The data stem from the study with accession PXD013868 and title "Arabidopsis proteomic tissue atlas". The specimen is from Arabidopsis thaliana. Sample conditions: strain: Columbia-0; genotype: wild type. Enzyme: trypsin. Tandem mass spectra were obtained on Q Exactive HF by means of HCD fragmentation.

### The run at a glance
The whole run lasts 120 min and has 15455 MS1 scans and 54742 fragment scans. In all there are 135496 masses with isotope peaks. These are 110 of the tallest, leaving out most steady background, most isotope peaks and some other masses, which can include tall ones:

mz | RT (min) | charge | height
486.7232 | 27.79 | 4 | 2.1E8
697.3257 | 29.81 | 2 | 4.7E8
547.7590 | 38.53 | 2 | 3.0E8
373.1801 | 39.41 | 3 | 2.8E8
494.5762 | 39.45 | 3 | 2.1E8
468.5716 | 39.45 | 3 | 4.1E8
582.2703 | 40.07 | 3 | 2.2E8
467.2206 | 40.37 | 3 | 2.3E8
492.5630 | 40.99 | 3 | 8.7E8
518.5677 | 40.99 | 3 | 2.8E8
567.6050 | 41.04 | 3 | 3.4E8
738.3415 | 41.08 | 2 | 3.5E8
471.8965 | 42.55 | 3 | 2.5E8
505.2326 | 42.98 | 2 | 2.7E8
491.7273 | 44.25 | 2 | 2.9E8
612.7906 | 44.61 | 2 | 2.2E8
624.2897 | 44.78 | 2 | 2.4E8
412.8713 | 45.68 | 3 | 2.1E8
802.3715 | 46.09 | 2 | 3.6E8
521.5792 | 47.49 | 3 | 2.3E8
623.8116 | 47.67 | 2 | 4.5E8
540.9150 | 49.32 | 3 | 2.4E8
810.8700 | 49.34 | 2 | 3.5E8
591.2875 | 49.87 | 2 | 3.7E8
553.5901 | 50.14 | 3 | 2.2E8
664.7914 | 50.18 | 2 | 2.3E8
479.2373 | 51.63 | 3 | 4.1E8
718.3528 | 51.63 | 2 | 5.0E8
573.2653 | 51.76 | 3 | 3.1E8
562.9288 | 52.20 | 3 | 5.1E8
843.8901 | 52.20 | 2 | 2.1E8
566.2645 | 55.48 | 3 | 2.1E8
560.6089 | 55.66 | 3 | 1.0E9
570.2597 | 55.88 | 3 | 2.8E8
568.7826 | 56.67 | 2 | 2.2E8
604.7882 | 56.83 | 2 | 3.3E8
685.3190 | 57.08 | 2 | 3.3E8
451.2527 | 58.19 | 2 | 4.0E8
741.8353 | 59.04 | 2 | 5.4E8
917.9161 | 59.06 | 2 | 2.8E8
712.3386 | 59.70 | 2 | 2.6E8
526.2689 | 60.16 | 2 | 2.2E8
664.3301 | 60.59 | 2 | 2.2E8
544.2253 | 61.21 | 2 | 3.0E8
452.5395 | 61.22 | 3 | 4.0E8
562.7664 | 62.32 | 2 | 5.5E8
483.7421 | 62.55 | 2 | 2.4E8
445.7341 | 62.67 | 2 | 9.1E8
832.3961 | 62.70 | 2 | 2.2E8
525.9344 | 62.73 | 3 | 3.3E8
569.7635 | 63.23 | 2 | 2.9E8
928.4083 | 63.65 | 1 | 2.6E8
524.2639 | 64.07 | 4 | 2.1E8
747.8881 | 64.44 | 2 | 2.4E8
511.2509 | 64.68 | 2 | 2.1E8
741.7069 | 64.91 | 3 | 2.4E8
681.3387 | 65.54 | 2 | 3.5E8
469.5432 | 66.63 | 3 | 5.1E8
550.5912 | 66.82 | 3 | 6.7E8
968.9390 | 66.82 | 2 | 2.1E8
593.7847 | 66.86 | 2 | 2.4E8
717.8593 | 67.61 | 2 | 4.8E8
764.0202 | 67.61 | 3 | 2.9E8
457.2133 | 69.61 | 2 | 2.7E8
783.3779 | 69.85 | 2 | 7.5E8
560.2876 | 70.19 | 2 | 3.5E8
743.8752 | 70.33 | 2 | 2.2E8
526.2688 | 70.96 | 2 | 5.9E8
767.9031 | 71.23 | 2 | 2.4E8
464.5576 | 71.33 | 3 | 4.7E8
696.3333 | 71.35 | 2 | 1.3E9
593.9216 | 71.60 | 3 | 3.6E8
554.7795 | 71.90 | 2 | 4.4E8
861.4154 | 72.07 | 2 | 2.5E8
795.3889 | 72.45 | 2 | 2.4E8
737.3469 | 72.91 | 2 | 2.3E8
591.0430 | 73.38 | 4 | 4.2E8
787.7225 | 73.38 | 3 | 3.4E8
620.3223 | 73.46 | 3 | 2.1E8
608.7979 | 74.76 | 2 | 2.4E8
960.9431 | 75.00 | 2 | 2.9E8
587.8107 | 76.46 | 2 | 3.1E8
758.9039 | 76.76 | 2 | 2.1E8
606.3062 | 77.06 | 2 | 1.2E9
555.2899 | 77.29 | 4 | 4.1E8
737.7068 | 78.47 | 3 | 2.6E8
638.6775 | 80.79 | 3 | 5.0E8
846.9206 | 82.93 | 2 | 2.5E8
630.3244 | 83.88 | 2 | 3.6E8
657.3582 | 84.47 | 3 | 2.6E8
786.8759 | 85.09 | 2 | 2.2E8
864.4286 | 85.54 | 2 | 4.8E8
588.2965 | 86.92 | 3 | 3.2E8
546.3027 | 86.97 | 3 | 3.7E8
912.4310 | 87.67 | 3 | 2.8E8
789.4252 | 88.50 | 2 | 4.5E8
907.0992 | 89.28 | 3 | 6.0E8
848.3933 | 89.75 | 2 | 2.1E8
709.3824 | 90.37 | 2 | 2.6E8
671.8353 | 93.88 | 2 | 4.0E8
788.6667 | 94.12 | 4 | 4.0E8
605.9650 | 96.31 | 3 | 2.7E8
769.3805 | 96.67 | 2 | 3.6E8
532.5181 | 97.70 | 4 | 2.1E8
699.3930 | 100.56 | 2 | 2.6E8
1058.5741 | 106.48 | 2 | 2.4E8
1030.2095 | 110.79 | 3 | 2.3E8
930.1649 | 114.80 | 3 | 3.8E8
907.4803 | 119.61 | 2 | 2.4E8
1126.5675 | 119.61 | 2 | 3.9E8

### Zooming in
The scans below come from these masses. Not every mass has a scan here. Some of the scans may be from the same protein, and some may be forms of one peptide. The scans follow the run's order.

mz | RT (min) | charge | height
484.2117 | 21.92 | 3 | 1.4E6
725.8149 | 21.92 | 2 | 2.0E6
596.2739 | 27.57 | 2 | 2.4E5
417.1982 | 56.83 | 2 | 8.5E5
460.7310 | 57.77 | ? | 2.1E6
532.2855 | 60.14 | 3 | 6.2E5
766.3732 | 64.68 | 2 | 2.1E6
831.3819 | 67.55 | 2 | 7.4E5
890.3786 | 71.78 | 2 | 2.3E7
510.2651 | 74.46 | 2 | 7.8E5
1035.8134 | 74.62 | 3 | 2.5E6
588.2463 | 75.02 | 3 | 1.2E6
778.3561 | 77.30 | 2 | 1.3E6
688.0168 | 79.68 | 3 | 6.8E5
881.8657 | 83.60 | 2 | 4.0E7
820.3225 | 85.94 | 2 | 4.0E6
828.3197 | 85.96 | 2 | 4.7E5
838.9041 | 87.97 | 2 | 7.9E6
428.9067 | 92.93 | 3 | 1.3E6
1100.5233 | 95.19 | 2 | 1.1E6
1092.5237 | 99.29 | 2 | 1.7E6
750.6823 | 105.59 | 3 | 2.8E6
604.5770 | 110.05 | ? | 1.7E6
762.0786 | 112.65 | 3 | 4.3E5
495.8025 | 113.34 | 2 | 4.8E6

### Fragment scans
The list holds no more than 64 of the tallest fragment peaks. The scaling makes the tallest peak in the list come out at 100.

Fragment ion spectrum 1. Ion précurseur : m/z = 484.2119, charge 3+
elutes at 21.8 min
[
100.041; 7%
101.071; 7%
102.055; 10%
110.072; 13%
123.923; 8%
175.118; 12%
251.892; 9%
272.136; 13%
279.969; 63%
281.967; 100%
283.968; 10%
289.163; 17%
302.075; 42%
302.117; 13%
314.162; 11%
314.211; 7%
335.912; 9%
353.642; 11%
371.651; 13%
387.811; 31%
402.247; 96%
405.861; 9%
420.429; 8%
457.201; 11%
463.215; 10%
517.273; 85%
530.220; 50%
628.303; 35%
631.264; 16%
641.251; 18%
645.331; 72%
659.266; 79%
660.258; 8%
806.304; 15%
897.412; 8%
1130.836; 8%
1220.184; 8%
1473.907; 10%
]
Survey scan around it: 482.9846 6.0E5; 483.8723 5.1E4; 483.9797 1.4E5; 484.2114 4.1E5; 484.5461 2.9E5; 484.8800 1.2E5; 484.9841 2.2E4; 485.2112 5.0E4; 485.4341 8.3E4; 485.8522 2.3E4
What it could be:
1. DREEEM(+15.99)QDLNR [near certain, 99%]
Protein: Transmembrane emp24 domain-containing protein p24delta10 (At1g69460, Q8VY92)
Fragment annotation:
- 101.071: Q immonium
- 102.055: E immonium
- 175.118: y1
- 272.136: b2
- 289.163: y2
- 314.162: y5-18^2
- 402.247: y3
- 517.273: y4
- 530.220: b4
- 628.303: y5-17
- 641.251: b5-18
- 645.331: y5
- 659.266: b5
- 806.304: b6

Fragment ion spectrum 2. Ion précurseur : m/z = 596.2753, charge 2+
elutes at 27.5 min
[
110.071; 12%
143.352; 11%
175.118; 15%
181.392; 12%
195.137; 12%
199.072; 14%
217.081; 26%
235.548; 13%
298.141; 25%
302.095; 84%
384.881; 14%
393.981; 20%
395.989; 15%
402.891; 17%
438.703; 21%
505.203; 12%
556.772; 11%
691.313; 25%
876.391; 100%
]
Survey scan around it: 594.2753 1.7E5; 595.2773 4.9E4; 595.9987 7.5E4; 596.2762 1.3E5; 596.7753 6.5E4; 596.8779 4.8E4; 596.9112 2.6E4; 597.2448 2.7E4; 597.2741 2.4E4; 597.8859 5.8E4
What it could be:
1. DTVGQYESHR [likely, 80%]
2. anything else [long shot, 20%]
Protein: Sucrose synthase 4 (SUS4, Q9LXL5), if the peptide is right
Fragment annotation:
- 110.071: H immonium
- 175.118: y1
- 199.072: b2-18
- 217.081: b2
- 298.141: b3-18
- 438.703: y7^2
- 691.313: y5
- 876.391: y7

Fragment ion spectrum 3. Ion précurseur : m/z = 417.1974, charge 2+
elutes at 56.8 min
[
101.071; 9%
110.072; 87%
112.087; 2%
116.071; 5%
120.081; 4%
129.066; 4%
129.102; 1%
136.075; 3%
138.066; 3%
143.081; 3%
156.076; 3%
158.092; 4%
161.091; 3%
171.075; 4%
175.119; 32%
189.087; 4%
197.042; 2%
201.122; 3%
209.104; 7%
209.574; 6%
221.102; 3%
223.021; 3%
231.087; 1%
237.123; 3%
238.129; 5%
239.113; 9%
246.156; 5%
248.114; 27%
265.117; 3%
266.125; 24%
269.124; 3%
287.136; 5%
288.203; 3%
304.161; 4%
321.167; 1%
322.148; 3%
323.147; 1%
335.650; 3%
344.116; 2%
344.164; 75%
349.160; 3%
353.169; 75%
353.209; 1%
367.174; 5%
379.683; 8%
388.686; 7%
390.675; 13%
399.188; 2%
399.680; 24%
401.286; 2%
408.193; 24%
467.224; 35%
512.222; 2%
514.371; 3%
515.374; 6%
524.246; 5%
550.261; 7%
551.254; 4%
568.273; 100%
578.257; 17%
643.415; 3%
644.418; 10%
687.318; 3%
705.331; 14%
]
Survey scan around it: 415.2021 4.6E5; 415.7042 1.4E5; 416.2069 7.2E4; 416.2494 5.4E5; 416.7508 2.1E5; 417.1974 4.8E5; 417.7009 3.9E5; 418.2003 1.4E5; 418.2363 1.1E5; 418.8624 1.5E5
What it could be:
1. GAHTYER [near certain, 99%]
Protein: 6-phosphogluconate dehydrogenase, decarboxylating 2 (PGD2, Q9FWA3) (or a close relative)
Fragment annotation:
- 101.071: a2
- 110.072: H immonium
- 112.087: R-17 immonium
- 129.066: b2
- 136.075: Y immonium
- 158.092: y1-17
- 175.119: y1
- 209.104: internal AH
- 221.102: internal HT-18
- 237.123: internal TY-28
- 238.129: a3
- 239.113: internal HT
- 248.114: b3-18
- 265.117: internal TY
- 266.125: b3
- 287.136: y2-17
- 304.161: y2
- 344.164: y5-18^2
- 349.160: b4-18
- 353.169: y5^2
- 367.174: b4
- 379.683: y6-18^2
- 388.686: y6^2
- 408.193: precursor-18^2
- 467.224: y3
- 512.222: b5-18
- 550.261: y4-18
- 568.273: y4
- 687.318: y5-18
- 705.331: y5

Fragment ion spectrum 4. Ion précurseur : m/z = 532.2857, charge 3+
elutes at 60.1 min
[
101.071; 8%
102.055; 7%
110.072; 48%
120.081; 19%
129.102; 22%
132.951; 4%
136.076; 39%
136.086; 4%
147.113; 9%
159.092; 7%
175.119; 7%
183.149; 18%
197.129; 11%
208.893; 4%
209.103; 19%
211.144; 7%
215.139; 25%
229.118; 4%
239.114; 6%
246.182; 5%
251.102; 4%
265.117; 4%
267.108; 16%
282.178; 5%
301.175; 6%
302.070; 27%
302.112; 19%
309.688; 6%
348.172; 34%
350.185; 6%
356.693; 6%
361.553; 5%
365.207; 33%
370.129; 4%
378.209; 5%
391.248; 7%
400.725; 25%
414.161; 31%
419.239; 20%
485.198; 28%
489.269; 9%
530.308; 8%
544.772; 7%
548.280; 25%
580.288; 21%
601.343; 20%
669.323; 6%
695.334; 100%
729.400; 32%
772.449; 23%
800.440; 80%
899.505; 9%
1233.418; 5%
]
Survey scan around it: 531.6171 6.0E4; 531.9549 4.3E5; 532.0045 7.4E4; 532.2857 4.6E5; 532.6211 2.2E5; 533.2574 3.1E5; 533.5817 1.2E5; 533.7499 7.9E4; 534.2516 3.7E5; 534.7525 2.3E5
What it could be:
1. YRPLAQAVPLAHEE isolated at M+1 [near certain, 99%]
Protein: Sucrose synthase 4 (SUS4, Q9LXL5)
Fragment annotation:
- 101.071: Q immonium
- 102.055: E immonium
- 110.072: H immonium
- 136.076: Y immonium
- 183.149: internal PL-28
- 197.129: internal VP
- 209.103: internal AH
- 211.144: internal PL
- 239.114: internal HE-28
- 267.108: internal HE
- 282.178: internal PLA
- 301.175: b5^2
- 348.172: y6^2
- 356.693: b6-17^2
- 365.207: b6^2
- 400.725: b7^2
- 414.161: y3
- 419.239: internal PLAH
- 485.198: y4
- 530.308: b4
- 548.280: internal PLAHE
- 601.343: b5
- 695.334: y6
- 729.400: b6
- 772.449: a7
- 800.440: b7
- 899.505: b8

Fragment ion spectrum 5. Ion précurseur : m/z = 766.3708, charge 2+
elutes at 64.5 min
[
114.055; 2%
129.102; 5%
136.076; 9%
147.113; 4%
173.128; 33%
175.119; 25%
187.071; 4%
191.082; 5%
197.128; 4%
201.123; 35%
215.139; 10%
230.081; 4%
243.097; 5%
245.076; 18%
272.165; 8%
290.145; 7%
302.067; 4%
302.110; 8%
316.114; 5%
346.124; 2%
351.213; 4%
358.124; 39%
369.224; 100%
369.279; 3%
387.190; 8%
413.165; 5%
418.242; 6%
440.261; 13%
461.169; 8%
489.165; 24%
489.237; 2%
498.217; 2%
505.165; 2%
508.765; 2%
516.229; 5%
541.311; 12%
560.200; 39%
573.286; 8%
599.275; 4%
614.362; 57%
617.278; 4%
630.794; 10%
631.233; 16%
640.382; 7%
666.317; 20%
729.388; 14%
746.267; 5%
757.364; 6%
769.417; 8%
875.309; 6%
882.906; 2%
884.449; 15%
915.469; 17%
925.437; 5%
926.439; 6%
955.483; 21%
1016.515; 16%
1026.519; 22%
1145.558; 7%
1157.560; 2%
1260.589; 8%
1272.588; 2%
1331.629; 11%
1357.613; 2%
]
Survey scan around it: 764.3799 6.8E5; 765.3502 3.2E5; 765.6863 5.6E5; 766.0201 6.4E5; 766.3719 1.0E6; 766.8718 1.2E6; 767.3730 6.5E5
What it could be:
1. SLADETWDPVKDR [near certain, 99%]
Protein: E3 ubiquitin-protein ligase listerin (At5g58410, Q9FGI1)
Fragment annotation:
- 173.128: a2
- 175.119: y1
- 187.071: internal AD
- 197.128: internal PV
- 201.123: b2
- 245.076: internal DE
- 272.165: b3
- 290.145: y2
- 316.114: internal ADE
- 346.124: internal DET
- 387.190: b4
- 418.242: y3
- 498.217: b5-18
- 508.765: y8^2
- 516.229: b5
- 573.286: y9^2
- 599.275: b6-18
- 614.362: y5
- 617.278: b6
- 630.794: y10^2
- 666.317: y11^2
- 729.388: y6
- 757.364: precursor-18^2
- 915.469: y7
- 1016.515: y8
- 1145.558: y9
- 1260.589: y10
- 1331.629: y11
- 1357.613: b12

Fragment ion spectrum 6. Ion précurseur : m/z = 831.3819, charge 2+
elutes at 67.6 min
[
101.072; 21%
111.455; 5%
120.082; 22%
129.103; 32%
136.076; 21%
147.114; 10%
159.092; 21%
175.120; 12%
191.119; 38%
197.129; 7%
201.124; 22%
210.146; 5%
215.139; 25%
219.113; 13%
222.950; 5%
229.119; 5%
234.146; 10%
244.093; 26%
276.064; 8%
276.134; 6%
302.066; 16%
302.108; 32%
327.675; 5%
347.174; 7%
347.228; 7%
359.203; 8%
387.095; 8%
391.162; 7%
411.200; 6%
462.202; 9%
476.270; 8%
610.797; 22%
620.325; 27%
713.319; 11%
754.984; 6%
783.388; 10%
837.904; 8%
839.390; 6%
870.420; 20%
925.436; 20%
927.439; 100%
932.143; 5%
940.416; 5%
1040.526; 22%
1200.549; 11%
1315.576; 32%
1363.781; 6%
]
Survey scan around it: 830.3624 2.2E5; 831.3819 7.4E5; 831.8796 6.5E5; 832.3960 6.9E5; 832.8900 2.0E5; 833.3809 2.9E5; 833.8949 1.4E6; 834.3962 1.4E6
What it could be:
1. AFQDC(+57.02)IGSYGSEISK [very likely, 90%]
Protein: hypothetical protein (At5g64400, A0A178UEN0)
Fragment annotation:
- 101.072: Q immonium
- 120.082: F immonium
- 129.103: y1-18
- 136.076: Y immonium
- 147.114: y1
- 191.119: a2
- 201.124: internal IS
- 219.113: b2
- 234.146: y2
- 244.093: internal QD
- 276.064: internal DC(+57.02)
- 276.134: internal FQ
- 347.174: b3
- 347.228: y3
- 391.162: internal FQD
- 462.202: b4
- 476.270: y4
- 620.325: y6
- 713.319: y13-18^2
- 783.388: y7
- 870.420: y8
- 927.439: y9
- 1040.526: y10
- 1200.549: y11
- 1315.576: y12

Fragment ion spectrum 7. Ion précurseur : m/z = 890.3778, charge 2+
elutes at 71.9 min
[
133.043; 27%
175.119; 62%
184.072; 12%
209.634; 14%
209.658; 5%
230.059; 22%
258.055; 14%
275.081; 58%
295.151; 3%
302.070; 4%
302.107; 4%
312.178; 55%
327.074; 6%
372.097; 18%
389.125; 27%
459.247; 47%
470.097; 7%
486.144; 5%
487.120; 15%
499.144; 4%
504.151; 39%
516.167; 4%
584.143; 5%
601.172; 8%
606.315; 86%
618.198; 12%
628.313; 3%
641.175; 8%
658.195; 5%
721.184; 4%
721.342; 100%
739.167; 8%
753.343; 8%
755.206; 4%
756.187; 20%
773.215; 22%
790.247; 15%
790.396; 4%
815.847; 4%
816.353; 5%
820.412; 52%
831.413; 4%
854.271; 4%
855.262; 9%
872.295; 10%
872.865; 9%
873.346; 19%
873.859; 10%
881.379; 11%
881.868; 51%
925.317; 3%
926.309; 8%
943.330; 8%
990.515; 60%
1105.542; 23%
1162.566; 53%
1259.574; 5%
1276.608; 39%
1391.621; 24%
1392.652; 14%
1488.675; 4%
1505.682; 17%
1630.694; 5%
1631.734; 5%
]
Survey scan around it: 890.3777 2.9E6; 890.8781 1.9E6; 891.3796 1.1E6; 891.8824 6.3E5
What it could be:
1. C(+57.02)NNDNGDVAVDFFHR [near certain, 99%]
Protein: Beta-glucosidase 23 (BGLU23, Q9SR37)
Fragment annotation:
- 133.043: a1
- 175.119: y1
- 258.055: b2-17
- 275.081: b2
- 295.151: y2-17
- 312.178: y2
- 372.097: b3-17
- 389.125: b3
- 459.247: y3
- 486.144: b4-18
- 487.120: b4-17
- 504.151: b4
- 601.172: b5-17
- 606.315: y4
- 618.198: b5
- 658.195: b6-17
- 721.342: y5
- 753.343: y13^2
- 773.215: b7-17
- 790.247: b7
- 820.412: y6
- 881.379: precursor-18^2
- 881.868: precursor-17^2
- 943.330: b9-17
- 990.515: y8
- 1105.542: y9
- 1162.566: y10
- 1259.574: y11-17
- 1276.608: y11
- 1505.682: y13

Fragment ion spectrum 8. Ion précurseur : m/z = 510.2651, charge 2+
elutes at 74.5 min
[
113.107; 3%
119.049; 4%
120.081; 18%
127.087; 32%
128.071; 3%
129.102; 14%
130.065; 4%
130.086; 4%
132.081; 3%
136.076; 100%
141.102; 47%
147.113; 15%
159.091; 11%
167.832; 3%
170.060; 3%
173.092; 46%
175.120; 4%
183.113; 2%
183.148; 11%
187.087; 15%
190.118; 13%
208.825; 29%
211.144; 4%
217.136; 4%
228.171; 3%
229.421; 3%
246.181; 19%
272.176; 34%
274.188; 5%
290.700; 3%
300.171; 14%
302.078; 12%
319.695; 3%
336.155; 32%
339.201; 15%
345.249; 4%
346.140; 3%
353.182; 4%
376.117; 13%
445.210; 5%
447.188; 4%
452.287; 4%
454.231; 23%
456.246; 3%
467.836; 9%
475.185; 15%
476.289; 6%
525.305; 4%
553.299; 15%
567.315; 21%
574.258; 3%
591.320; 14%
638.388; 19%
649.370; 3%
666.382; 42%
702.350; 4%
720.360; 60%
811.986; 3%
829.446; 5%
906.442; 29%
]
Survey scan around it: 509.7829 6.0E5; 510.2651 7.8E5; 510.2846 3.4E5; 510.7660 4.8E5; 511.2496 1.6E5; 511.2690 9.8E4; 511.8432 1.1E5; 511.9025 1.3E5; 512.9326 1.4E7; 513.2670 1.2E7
What it could be:
1. LWEDMVVK [near certain, 99%]
Protein: Putative pentatricopeptide repeat-containing protein At1g02420 (At1g02420, Q9FZ19)
Fragment annotation:
- 129.102: y1-18
- 130.086: y1-17
- 147.113: y1
- 159.091: W immonium
- 228.171: y2-18
- 246.181: y2
- 272.176: a2
- 300.171: b2
- 345.249: y3
- 346.140: internal DMV
- 376.117: internal EDM
- 445.210: y7-17^2
- 475.185: internal EDMV
- 476.289: y4
- 591.320: y5
- 702.350: y6-18
- 720.360: y6
- 906.442: y7

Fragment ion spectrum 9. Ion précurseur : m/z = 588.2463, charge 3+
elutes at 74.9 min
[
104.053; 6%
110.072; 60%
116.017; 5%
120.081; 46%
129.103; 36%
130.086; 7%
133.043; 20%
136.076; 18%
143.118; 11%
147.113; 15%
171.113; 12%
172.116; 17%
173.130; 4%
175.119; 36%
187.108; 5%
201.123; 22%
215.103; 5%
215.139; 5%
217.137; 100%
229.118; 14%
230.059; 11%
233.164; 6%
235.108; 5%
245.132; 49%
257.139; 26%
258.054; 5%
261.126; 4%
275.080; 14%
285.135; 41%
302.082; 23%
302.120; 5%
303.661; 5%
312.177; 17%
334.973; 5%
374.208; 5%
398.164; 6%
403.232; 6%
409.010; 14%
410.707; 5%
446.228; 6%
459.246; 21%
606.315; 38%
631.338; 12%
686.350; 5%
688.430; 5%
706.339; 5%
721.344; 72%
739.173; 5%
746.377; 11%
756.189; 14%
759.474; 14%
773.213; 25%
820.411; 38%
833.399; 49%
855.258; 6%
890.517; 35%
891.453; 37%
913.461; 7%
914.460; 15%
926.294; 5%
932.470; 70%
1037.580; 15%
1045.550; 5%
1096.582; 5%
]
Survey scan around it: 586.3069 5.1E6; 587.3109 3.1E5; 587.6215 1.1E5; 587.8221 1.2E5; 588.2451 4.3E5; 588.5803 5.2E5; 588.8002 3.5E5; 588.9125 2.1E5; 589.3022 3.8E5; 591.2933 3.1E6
Relative to scan 7, this peptide measures about 17.02 Da lighter. Recurring here: scan 7's y1, y2, y3, y4, y5 and y6. Moved by the same mass: that scan's b2 to 258.054, b7 to 773.213.
What it could be:
1. C(+39.99)NNDNGDVAVDFFHR [likely, 70%]
2. anything else [long shot, 30%]
Protein: Beta-glucosidase 23 (BGLU23, Q9SR37), if the peptide is right
Fragment annotation:
- 110.072: H immonium
- 116.017: a1
- 120.081: F immonium
- 175.119: y1
- 230.059: a2
- 258.054: b2
- 303.661: y4^2
- 312.177: y2
- 410.707: y6^2
- 446.228: y7^2
- 459.246: y3
- 606.315: y4
- 721.344: y5
- 756.189: b7-17
- 773.213: b7
- 820.411: y6
- 855.258: b8-17
- 891.453: y7
- 926.294: b9-17

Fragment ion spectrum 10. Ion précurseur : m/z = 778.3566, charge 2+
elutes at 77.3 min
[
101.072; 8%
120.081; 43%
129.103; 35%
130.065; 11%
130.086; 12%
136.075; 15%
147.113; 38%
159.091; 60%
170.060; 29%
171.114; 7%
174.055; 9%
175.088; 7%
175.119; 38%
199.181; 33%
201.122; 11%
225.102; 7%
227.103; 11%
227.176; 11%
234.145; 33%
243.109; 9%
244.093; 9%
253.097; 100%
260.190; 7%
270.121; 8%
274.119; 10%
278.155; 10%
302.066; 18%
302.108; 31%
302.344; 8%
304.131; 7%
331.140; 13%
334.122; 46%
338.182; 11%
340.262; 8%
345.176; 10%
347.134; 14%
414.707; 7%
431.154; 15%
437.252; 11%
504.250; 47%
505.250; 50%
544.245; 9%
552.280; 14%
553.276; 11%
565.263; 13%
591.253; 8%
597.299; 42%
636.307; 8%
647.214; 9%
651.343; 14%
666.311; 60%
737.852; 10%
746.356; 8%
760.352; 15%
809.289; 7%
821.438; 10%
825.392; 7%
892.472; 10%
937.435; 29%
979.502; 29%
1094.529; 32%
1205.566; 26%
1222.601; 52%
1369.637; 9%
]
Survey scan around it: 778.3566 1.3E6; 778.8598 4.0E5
What it could be:
1. WM(+15.99)QDSLITW(+15.99)ESK [likely, 75%]
2. anything else [long shot, 25%]
Protein: Beta-glucosidase 23 (BGLU23, Q9SR37), if the peptide is right
Fragment annotation:
- 101.072: Q immonium
- 129.103: y1-18
- 130.086: y1-17
- 147.113: y1
- 159.091: W immonium
- 234.145: y2
- 334.122: b2
- 345.176: y3-18
- 565.263: y4
- 647.214: b5-17
- 666.311: y5
- 746.356: precursor-64^2
- 892.472: y7
- 979.502: y8
- 1094.529: y9
- 1205.566: y10-17
- 1222.601: y10
- 1369.637: y11

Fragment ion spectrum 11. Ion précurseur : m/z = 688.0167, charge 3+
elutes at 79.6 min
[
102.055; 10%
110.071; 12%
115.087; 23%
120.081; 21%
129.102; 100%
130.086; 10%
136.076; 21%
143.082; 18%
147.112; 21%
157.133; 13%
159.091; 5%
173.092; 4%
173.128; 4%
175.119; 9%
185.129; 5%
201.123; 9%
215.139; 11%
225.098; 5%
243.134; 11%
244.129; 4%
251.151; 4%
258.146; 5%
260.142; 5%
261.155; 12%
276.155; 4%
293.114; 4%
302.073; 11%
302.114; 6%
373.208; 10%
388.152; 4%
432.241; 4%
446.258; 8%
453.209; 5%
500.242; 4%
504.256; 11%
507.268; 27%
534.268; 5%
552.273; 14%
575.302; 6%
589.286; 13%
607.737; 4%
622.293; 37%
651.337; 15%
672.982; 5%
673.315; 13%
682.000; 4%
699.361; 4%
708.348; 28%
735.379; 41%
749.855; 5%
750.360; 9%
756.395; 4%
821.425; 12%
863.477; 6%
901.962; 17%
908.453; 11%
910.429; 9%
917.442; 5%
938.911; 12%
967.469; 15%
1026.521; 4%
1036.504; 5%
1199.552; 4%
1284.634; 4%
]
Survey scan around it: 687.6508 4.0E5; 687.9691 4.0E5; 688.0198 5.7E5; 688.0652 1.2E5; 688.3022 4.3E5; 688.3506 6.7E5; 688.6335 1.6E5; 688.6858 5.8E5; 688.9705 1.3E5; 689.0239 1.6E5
What it could be:
1. KMYELIEEYKLN(+0.98)GQFR [near certain, 99%]
Protein: Sucrose synthase 4 (SUS4, Q9LXL5)
Fragment annotation:
- 102.055: E immonium
- 120.081: F immonium
- 136.076: Y immonium
- 175.119: y1
- 260.142: b2
- 432.241: y7^2
- 507.268: y4
- 622.293: y5
- 682.000: precursor-18^3
- 699.361: y11^2
- 735.379: y6
- 863.477: y7
- 901.962: y14^2
- 967.469: y15^2
- 1026.521: y8
- 1036.504: b8
- 1199.552: b9
- 1284.634: y10

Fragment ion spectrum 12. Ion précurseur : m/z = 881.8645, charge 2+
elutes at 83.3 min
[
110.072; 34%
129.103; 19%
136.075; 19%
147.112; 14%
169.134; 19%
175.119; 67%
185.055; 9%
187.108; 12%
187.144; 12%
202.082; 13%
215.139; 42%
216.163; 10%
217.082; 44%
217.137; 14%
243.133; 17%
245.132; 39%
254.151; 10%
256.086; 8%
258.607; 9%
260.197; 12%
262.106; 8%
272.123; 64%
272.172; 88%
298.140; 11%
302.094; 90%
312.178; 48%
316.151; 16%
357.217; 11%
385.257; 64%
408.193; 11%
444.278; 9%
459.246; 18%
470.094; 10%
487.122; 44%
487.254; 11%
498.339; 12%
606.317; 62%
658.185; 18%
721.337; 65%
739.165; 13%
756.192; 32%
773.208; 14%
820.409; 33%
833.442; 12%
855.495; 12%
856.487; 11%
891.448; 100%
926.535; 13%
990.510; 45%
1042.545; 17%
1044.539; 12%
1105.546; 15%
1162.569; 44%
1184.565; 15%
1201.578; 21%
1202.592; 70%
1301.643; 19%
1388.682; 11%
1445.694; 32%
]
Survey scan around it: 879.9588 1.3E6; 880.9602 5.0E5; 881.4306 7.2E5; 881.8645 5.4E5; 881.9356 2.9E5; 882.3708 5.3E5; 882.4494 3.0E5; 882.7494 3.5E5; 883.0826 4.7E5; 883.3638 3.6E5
What it could be:
1. C(+57.02)N(-17.03)NDNGDVAVDFFHR [long shot, 35%]
2. C(+57.02)NN(-17.03)DNGDVAVDFFHR [long shot, 35%]
3. anything else [long shot, 30%]
Protein: Beta-glucosidase 23 (BGLU23, Q9SR37), if the peptide is right
Fragment annotation, taking the likeliest candidate:
- 110.072: H immonium
- 175.119: y1
- 272.123: internal GDV
- 312.178: y2
- 459.246: y3
- 470.094: b4-17
- 487.122: b4
- 487.254: y8-17^2
- 606.317: y4
- 658.185: b6
- 721.337: y5
- 756.192: b7-17
- 773.208: b7
- 820.409: y6
- 891.448: y7
- 990.510: y8
- 1105.546: y9
- 1162.569: y10

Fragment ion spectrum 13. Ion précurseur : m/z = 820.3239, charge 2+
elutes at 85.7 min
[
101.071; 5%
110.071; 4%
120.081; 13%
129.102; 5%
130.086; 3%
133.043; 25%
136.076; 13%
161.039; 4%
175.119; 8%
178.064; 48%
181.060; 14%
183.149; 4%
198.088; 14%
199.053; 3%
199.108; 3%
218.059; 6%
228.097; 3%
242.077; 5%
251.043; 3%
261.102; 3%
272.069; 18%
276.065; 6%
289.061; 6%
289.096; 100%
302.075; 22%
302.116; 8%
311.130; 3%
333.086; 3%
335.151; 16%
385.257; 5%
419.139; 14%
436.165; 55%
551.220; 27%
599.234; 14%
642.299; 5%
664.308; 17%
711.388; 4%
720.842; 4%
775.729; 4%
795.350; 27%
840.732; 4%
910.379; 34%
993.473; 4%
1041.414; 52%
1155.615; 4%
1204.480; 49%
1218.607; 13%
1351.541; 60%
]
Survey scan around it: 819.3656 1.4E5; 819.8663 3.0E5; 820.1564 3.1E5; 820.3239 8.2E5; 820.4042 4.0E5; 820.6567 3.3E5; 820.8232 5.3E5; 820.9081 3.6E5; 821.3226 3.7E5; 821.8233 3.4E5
What it could be:
1. C(+57.02)QFYMDMLSEC(+57.02)R [near certain, 99%]
Protein: hypothetical protein (At5g64400, A0A178UEN0)
Fragment annotation:
- 101.071: Q immonium
- 120.081: F immonium
- 133.043: a1
- 136.076: Y immonium
- 175.119: y1
- 261.102: a2
- 272.069: b2-17
- 289.096: b2
- 335.151: y2
- 419.139: b3-17
- 436.165: b3
- 551.220: y4
- 599.234: b4
- 664.308: y5
- 795.350: y6
- 910.379: y7
- 1041.414: y8
- 1204.480: y9
- 1351.541: y10

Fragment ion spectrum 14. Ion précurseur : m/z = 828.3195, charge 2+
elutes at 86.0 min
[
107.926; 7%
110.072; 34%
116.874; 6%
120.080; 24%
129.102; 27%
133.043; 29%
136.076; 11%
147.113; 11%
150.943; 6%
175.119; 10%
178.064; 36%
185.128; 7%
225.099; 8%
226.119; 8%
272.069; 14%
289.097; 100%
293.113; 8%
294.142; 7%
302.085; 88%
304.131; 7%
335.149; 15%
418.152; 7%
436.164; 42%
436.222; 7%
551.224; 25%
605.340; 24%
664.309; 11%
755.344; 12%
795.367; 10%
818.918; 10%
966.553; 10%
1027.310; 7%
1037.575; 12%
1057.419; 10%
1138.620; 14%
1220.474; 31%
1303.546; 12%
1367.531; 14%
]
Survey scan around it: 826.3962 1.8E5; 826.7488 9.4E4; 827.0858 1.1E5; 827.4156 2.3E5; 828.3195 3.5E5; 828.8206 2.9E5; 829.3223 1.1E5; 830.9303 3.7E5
Against scan 13, this peptide measures about 15.99 Da heavier. The peaks in common include that scan's b2, b3, y1, y2, y4 and y5. Shifted by that mass: that scan's y8 to 1057.419, y9 to 1220.474, y10 to 1367.531.
What it could be:
1. C(+57.02)QFYM(+15.99)DMLSEC(+57.02)R [toss-up, 50%]
2. C(+57.02)QFYMDM(+15.99)LSEC(+57.02)R [toss-up, 45%]
Protein: hypothetical protein (At5g64400, A0A178UEN0)
Fragment annotation, taking the likeliest candidate:
- 120.080: F immonium
- 133.043: a1
- 136.076: Y immonium
- 175.119: y1
- 272.069: b2-17
- 289.097: b2
- 335.149: y2
- 418.152: b3-18
- 436.164: b3
- 551.224: y4
- 664.309: y5
- 1057.419: y8
- 1220.474: y9
- 1303.546: y10-64
- 1367.531: y10

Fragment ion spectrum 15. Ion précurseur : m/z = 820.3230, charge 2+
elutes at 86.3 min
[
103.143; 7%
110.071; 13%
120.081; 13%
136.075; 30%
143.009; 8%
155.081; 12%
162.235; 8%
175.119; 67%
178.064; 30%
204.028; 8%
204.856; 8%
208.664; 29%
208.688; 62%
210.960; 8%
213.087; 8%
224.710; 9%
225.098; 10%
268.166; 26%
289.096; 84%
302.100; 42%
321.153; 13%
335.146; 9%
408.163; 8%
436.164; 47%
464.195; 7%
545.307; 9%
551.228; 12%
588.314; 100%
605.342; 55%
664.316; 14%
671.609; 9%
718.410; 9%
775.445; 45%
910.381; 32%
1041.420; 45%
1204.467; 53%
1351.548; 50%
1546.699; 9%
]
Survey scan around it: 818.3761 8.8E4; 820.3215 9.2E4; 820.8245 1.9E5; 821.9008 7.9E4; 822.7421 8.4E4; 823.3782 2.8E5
The same precursor as scan 13. Recurring here: that scan's y1, y2, y4, y5, y7, y8, y9 and y10.
What it could be:
1. C(+57.02)QFYMDMLSEC(+57.02)R [near certain, 99%]
Protein: hypothetical protein (At5g64400, A0A178UEN0)
Fragment annotation:
- 120.081: F immonium
- 136.075: Y immonium
- 175.119: y1
- 289.096: b2
- 335.146: y2
- 408.163: a3
- 436.164: b3
- 464.195: y3
- 551.228: y4
- 664.316: y5
- 910.381: y7
- 1041.420: y8
- 1204.467: y9
- 1351.548: y10

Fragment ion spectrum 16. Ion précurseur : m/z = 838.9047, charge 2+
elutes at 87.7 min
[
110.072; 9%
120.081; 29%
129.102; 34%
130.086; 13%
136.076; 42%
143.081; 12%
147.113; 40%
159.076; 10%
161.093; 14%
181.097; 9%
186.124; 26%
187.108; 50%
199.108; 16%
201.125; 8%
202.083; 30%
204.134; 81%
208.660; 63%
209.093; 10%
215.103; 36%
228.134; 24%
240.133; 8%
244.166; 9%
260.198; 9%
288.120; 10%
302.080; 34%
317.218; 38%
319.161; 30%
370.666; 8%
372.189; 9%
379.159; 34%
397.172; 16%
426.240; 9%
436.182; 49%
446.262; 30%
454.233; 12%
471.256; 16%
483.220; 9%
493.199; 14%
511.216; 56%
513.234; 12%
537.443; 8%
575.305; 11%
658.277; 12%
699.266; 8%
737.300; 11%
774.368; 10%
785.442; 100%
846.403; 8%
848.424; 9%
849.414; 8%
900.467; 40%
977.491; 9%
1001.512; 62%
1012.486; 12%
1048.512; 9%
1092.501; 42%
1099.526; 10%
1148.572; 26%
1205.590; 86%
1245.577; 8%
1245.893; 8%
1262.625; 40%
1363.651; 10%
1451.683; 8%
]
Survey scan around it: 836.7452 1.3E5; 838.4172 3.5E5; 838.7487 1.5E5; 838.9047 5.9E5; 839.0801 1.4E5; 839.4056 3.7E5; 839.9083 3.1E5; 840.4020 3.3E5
What it could be:
1. EPSTGGFTDPLEEIGK [near certain, 99%]
Protein: Auxilin-related protein 2 (At4g12770, Q0WQ57)
Fragment annotation:
- 120.081: F immonium
- 129.102: y1-18
- 130.086: y1-17
- 147.113: y1
- 159.076: internal TG
- 186.124: y2-18
- 187.108: y2-17
- 199.108: a2
- 204.134: y2
- 209.093: b2-18
- 317.218: y3
- 397.172: b4-18
- 446.262: y4
- 511.216: b6-18
- 575.305: y5
- 658.277: b7-18
- 774.368: y15^2
- 785.442: y7
- 900.467: y8
- 1001.512: y9
- 1148.572: y10
- 1205.590: y11
- 1245.577: y12-17
- 1262.625: y12
- 1363.651: y13

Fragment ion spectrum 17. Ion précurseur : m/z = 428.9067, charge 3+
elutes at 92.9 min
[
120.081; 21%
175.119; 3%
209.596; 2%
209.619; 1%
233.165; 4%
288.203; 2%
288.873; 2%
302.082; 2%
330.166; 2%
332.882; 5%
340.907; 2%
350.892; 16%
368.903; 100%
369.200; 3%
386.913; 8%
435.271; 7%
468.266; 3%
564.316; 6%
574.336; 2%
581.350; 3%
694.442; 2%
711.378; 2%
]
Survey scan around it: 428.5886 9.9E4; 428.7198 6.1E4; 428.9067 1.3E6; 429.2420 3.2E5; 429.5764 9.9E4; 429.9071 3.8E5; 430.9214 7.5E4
What it could be:
1. LKGGAFFEFLR [near certain, 99%]
Protein: Sucrose synthase 4 (SUS4, Q9LXL5)
Fragment annotation:
- 120.081: F immonium
- 175.119: y1
- 288.203: y2
- 435.271: y3
- 564.316: y4
- 574.336: b6
- 711.378: y5

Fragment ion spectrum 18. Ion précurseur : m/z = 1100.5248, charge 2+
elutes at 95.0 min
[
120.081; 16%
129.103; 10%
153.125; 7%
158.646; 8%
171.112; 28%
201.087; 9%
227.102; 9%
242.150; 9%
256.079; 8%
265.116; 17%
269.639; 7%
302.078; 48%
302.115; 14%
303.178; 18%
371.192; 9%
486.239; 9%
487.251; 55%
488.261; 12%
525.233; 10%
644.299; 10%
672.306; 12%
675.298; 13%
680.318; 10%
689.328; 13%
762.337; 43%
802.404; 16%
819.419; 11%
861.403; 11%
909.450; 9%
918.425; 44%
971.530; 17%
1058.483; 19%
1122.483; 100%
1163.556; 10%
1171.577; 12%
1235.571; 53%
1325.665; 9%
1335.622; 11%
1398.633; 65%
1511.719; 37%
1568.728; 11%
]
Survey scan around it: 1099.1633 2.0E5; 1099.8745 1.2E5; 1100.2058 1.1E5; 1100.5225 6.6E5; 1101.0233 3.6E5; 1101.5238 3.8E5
What it could be:
1. AVAENGFLYLGM(+15.99)GVSGGEEGAR [near certain, 99%]
Protein: 6-phosphogluconate dehydrogenase, decarboxylating 2 (PGD2, Q9FWA3)
Fragment annotation:
- 120.081: F immonium
- 171.112: b2
- 201.087: internal AE
- 242.150: b3
- 303.178: y3
- 371.192: b4
- 525.233: b6-17
- 672.306: b7-17
- 675.298: y7
- 689.328: b7
- 762.337: y8
- 802.404: b8
- 861.403: y9
- 918.425: y10
- 1058.483: y12-64
- 1122.483: y12
- 1235.571: y13
- 1398.633: y14
- 1511.719: y15

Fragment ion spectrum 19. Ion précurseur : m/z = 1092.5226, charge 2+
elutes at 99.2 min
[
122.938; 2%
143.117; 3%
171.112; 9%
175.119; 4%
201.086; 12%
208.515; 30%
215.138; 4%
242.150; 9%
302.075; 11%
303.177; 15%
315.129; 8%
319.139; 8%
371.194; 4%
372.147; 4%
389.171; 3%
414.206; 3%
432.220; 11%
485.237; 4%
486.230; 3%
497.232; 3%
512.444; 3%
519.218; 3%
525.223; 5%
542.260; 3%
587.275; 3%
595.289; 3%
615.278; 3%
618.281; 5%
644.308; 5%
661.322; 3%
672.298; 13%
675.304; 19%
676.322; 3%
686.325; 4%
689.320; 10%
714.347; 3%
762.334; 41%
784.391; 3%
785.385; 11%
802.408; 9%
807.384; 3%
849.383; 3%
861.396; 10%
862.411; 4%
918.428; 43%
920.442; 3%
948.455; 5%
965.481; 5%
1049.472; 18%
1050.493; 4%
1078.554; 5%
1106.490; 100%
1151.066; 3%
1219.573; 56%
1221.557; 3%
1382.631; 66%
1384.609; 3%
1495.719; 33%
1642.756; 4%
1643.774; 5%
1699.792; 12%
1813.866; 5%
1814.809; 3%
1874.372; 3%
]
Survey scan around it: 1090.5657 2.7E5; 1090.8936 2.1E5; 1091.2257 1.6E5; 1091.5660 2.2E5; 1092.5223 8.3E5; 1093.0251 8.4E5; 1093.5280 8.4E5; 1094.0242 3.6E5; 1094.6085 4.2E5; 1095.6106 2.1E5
Relative to scan 18, this peptide measures about 16.00 Da lighter. The peaks in common include scan 18's b4, b7, b8, y3, y7, y8, y9 and y10. Shifted by that mass: scan 18's y12 to 1106.490, y13 to 1219.573, y14 to 1382.631, y15 to 1495.719.
What it could be:
1. AVAENGFLYLGMGVSGGEEGAR [near certain, 99%]
Protein: 6-phosphogluconate dehydrogenase, decarboxylating 2 (PGD2, Q9FWA3)
Fragment annotation:
- 143.117: a2
- 171.112: b2
- 175.119: y1
- 201.086: internal AE
- 242.150: b3
- 303.177: y3
- 315.129: internal AEN
- 319.139: internal NGF
- 371.194: b4
- 414.206: y4-18
- 432.220: y4
- 485.237: b5
- 525.223: b6-17
- 542.260: b6
- 618.281: y6
- 672.298: b7-17
- 675.304: y7
- 689.320: b7
- 762.334: y8
- 784.391: b8-18
- 785.385: b8-17
- 802.408: b8
- 861.396: y9
- 918.428: y10
- 948.455: b9-17
- 965.481: b9
- 1049.472: y11
- 1078.554: b10
- 1106.490: y12
- 1219.573: y13
- 1382.631: y14
- 1495.719: y15
- 1699.792: y17
- 1813.866: y18

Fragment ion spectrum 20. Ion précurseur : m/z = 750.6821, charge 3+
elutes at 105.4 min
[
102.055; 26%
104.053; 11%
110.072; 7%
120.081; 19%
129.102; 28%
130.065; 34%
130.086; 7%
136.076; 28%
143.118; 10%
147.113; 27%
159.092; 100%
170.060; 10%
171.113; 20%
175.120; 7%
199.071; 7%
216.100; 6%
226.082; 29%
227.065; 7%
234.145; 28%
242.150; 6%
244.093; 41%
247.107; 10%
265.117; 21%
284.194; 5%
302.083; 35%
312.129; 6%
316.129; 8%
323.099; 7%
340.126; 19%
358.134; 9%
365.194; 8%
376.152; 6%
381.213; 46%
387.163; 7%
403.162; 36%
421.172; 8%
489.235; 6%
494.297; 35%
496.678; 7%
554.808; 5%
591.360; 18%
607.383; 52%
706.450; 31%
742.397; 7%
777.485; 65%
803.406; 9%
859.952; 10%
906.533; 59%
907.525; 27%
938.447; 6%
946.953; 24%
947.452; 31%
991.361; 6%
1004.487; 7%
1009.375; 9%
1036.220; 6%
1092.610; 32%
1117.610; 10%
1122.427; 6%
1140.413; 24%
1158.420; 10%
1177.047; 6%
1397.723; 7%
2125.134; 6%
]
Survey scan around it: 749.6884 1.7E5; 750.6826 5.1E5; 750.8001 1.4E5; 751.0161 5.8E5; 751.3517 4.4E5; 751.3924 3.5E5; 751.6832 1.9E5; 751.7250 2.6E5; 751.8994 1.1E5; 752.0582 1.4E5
What it could be:
1. ENNPTC(+57.02)HSSMWEAVLLFSK [near certain, 99%]
Protein: E3 ubiquitin-protein ligase listerin (At5g58410, Q9FGI1)
Fragment annotation:
- 102.055: a1
- 104.053: M immonium
- 110.072: H immonium
- 120.081: F immonium
- 129.102: y1-18
- 130.086: y1-17
- 143.118: internal AV-28
- 147.113: y1
- 159.092: W immonium
- 171.113: internal AV
- 216.100: a2
- 226.082: b2-18
- 227.065: b2-17
- 234.145: y2
- 244.093: b2
- 284.194: internal AVL
- 312.129: internal HSS
- 316.129: internal WE
- 340.126: b3-18
- 358.134: b3
- 381.213: y3
- 387.163: internal WEA
- 494.297: y4
- 607.383: y5
- 706.450: y6
- 777.485: y7
- 906.533: y8
- 938.447: y16-17^2
- 946.953: y16^2
- 947.452: y16^2 isotope
- 1009.375: b9-18
- 1092.610: y9
- 1140.413: b10-18
- 1158.420: b10
- 1397.723: y12

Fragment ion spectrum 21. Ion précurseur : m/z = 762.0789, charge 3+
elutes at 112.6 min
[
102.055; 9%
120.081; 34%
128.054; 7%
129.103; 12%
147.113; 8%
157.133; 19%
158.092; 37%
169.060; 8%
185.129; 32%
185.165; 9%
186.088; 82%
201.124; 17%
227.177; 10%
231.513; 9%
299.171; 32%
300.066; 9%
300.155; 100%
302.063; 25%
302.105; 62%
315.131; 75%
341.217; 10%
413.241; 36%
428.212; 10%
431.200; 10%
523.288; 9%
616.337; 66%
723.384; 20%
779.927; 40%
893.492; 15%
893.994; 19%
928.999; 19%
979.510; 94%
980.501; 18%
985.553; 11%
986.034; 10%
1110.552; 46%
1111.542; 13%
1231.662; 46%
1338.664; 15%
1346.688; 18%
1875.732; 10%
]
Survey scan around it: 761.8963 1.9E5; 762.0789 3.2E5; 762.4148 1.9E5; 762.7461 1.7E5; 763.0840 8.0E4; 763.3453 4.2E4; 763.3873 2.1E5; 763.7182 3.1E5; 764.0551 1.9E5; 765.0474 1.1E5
What it could be:
1. NAELANLLVDPEFAKEIIER [very likely, 90%]
Protein: 6-phosphogluconate dehydrogenase, decarboxylating 2 (PGD2, Q9FWA3)
Fragment annotation:
- 102.055: E immonium
- 120.081: F immonium
- 158.092: a2
- 169.060: b2-17
- 186.088: b2
- 227.177: internal LL
- 299.171: internal LAN
- 315.131: b3
- 341.217: internal NLL
- 428.212: b4
- 616.337: y10^2
- 723.384: y12^2
- 779.927: y13^2
- 893.492: y15^2
- 893.994: y15^2 isotope
- 928.999: y16^2
- 985.553: y17^2
- 1231.662: y10
- 1346.688: y11
Apparently also in the isolation window: ALDLMGDSLEFLAK, 2+, precursor 761.90. Ions: y1 147.113, b2 185.129, b3 300.155, b4 413.241, y9 979.510, y10 1110.552, y12 1338.664

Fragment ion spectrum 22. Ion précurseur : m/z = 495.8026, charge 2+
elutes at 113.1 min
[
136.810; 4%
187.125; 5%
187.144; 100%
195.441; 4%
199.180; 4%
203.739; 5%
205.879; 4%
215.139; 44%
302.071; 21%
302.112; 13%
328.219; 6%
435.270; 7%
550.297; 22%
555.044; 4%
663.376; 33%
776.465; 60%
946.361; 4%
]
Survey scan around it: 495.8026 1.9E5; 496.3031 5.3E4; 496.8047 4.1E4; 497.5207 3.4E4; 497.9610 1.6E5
What it could be:
1. TLLLDLFR [near certain, 99%]
Protein: E3 ubiquitin-protein ligase listerin (At5g58410, Q9FGI1)
Fragment annotation:
- 187.144: a2
- 215.139: b2
- 328.219: b3
- 435.270: y3
- 550.297: y4
- 663.376: y5
- 776.465: y6

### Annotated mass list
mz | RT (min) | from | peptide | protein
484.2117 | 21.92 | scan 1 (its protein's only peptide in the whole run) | DREEEM(+15.99)QDLNR | At1g69460 (rests on one peptide)
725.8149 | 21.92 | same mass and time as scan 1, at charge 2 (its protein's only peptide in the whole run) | DREEEM(+15.99)QDLNR | At1g69460 (rests on one peptide)
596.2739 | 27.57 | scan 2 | DTVGQYESHR (uncertain) | SUS4, if the peptide is right
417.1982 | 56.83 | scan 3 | GAHTYER | PGD2 (or a close relative)
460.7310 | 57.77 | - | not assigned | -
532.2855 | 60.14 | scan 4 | YRPLAQAVPLAHEE isolated at M+1 | SUS4
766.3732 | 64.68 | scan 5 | SLADETWDPVKDR | At5g58410
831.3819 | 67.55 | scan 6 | AFQDC(+57.02)IGSYGSEISK | hypothetical protein (A0A178UEN0)
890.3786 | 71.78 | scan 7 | C(+57.02)NNDNGDVAVDFFHR | BGLU23
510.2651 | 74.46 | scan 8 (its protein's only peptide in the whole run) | LWEDMVVK | At1g02420 (rests on one peptide)
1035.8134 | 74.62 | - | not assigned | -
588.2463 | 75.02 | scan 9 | C(+39.99)NNDNGDVAVDFFHR (uncertain) | BGLU23, if the peptide is right
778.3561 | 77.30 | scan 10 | WM(+15.99)QDSLITW(+15.99)ESK (uncertain) | BGLU23, if the peptide is right
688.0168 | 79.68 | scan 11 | KMYELIEEYKLN(+0.98)GQFR | SUS4
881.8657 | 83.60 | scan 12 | C(+57.02)N(-17.03)NDNGDVAVDFFHR (only a guess) | BGLU23, if the peptide is right
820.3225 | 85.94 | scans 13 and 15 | C(+57.02)QFYMDMLSEC(+57.02)R | hypothetical protein (A0A178UEN0)
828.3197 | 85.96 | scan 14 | C(+57.02)QFYM(+15.99)DMLSEC(+57.02)R (site uncertain) | hypothetical protein (A0A178UEN0)
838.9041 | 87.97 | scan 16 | EPSTGGFTDPLEEIGK | At4g12770
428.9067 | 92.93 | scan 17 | LKGGAFFEFLR | SUS4
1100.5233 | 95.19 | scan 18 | AVAENGFLYLGM(+15.99)GVSGGEEGAR | PGD2
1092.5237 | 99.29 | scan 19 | AVAENGFLYLGMGVSGGEEGAR | PGD2
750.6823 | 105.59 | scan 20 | ENNPTC(+57.02)HSSMWEAVLLFSK | At5g58410
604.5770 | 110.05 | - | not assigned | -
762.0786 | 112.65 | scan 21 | NAELANLLVDPEFAKEIIER | PGD2
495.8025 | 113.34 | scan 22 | TLLLDLFR | At5g58410

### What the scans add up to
- Scans 3, 18, 19 and 21: 3 peptides of 6-phosphogluconate dehydrogenase, decarboxylating 2 (PGD2, Q9FWA3). These scans cover residues 119-140, 392-411 and 460-466 of its 486 residues. 1 of the peptides could also come from a close relative.
- Scans 4, 11 and 17: 3 peptides of Sucrose synthase 4 (SUS4, Q9LXL5). These scans cover residues 64-74, 628-643 and 795-808 of its 808 residues. Scan 2 may belong here too.
- Scans 5, 20 and 22: 3 peptides of E3 ubiquitin-protein ligase listerin (At5g58410, Q9FGI1). These scans cover residues 337-355, 1256-1263 and 1393-1405 of its 1873 residues.
- Scans 6, 13, 14 and 15: 2 peptides of hypothetical protein (At5g64400, A0A178UEN0). These scans cover residues 109-135 of its 144 residues.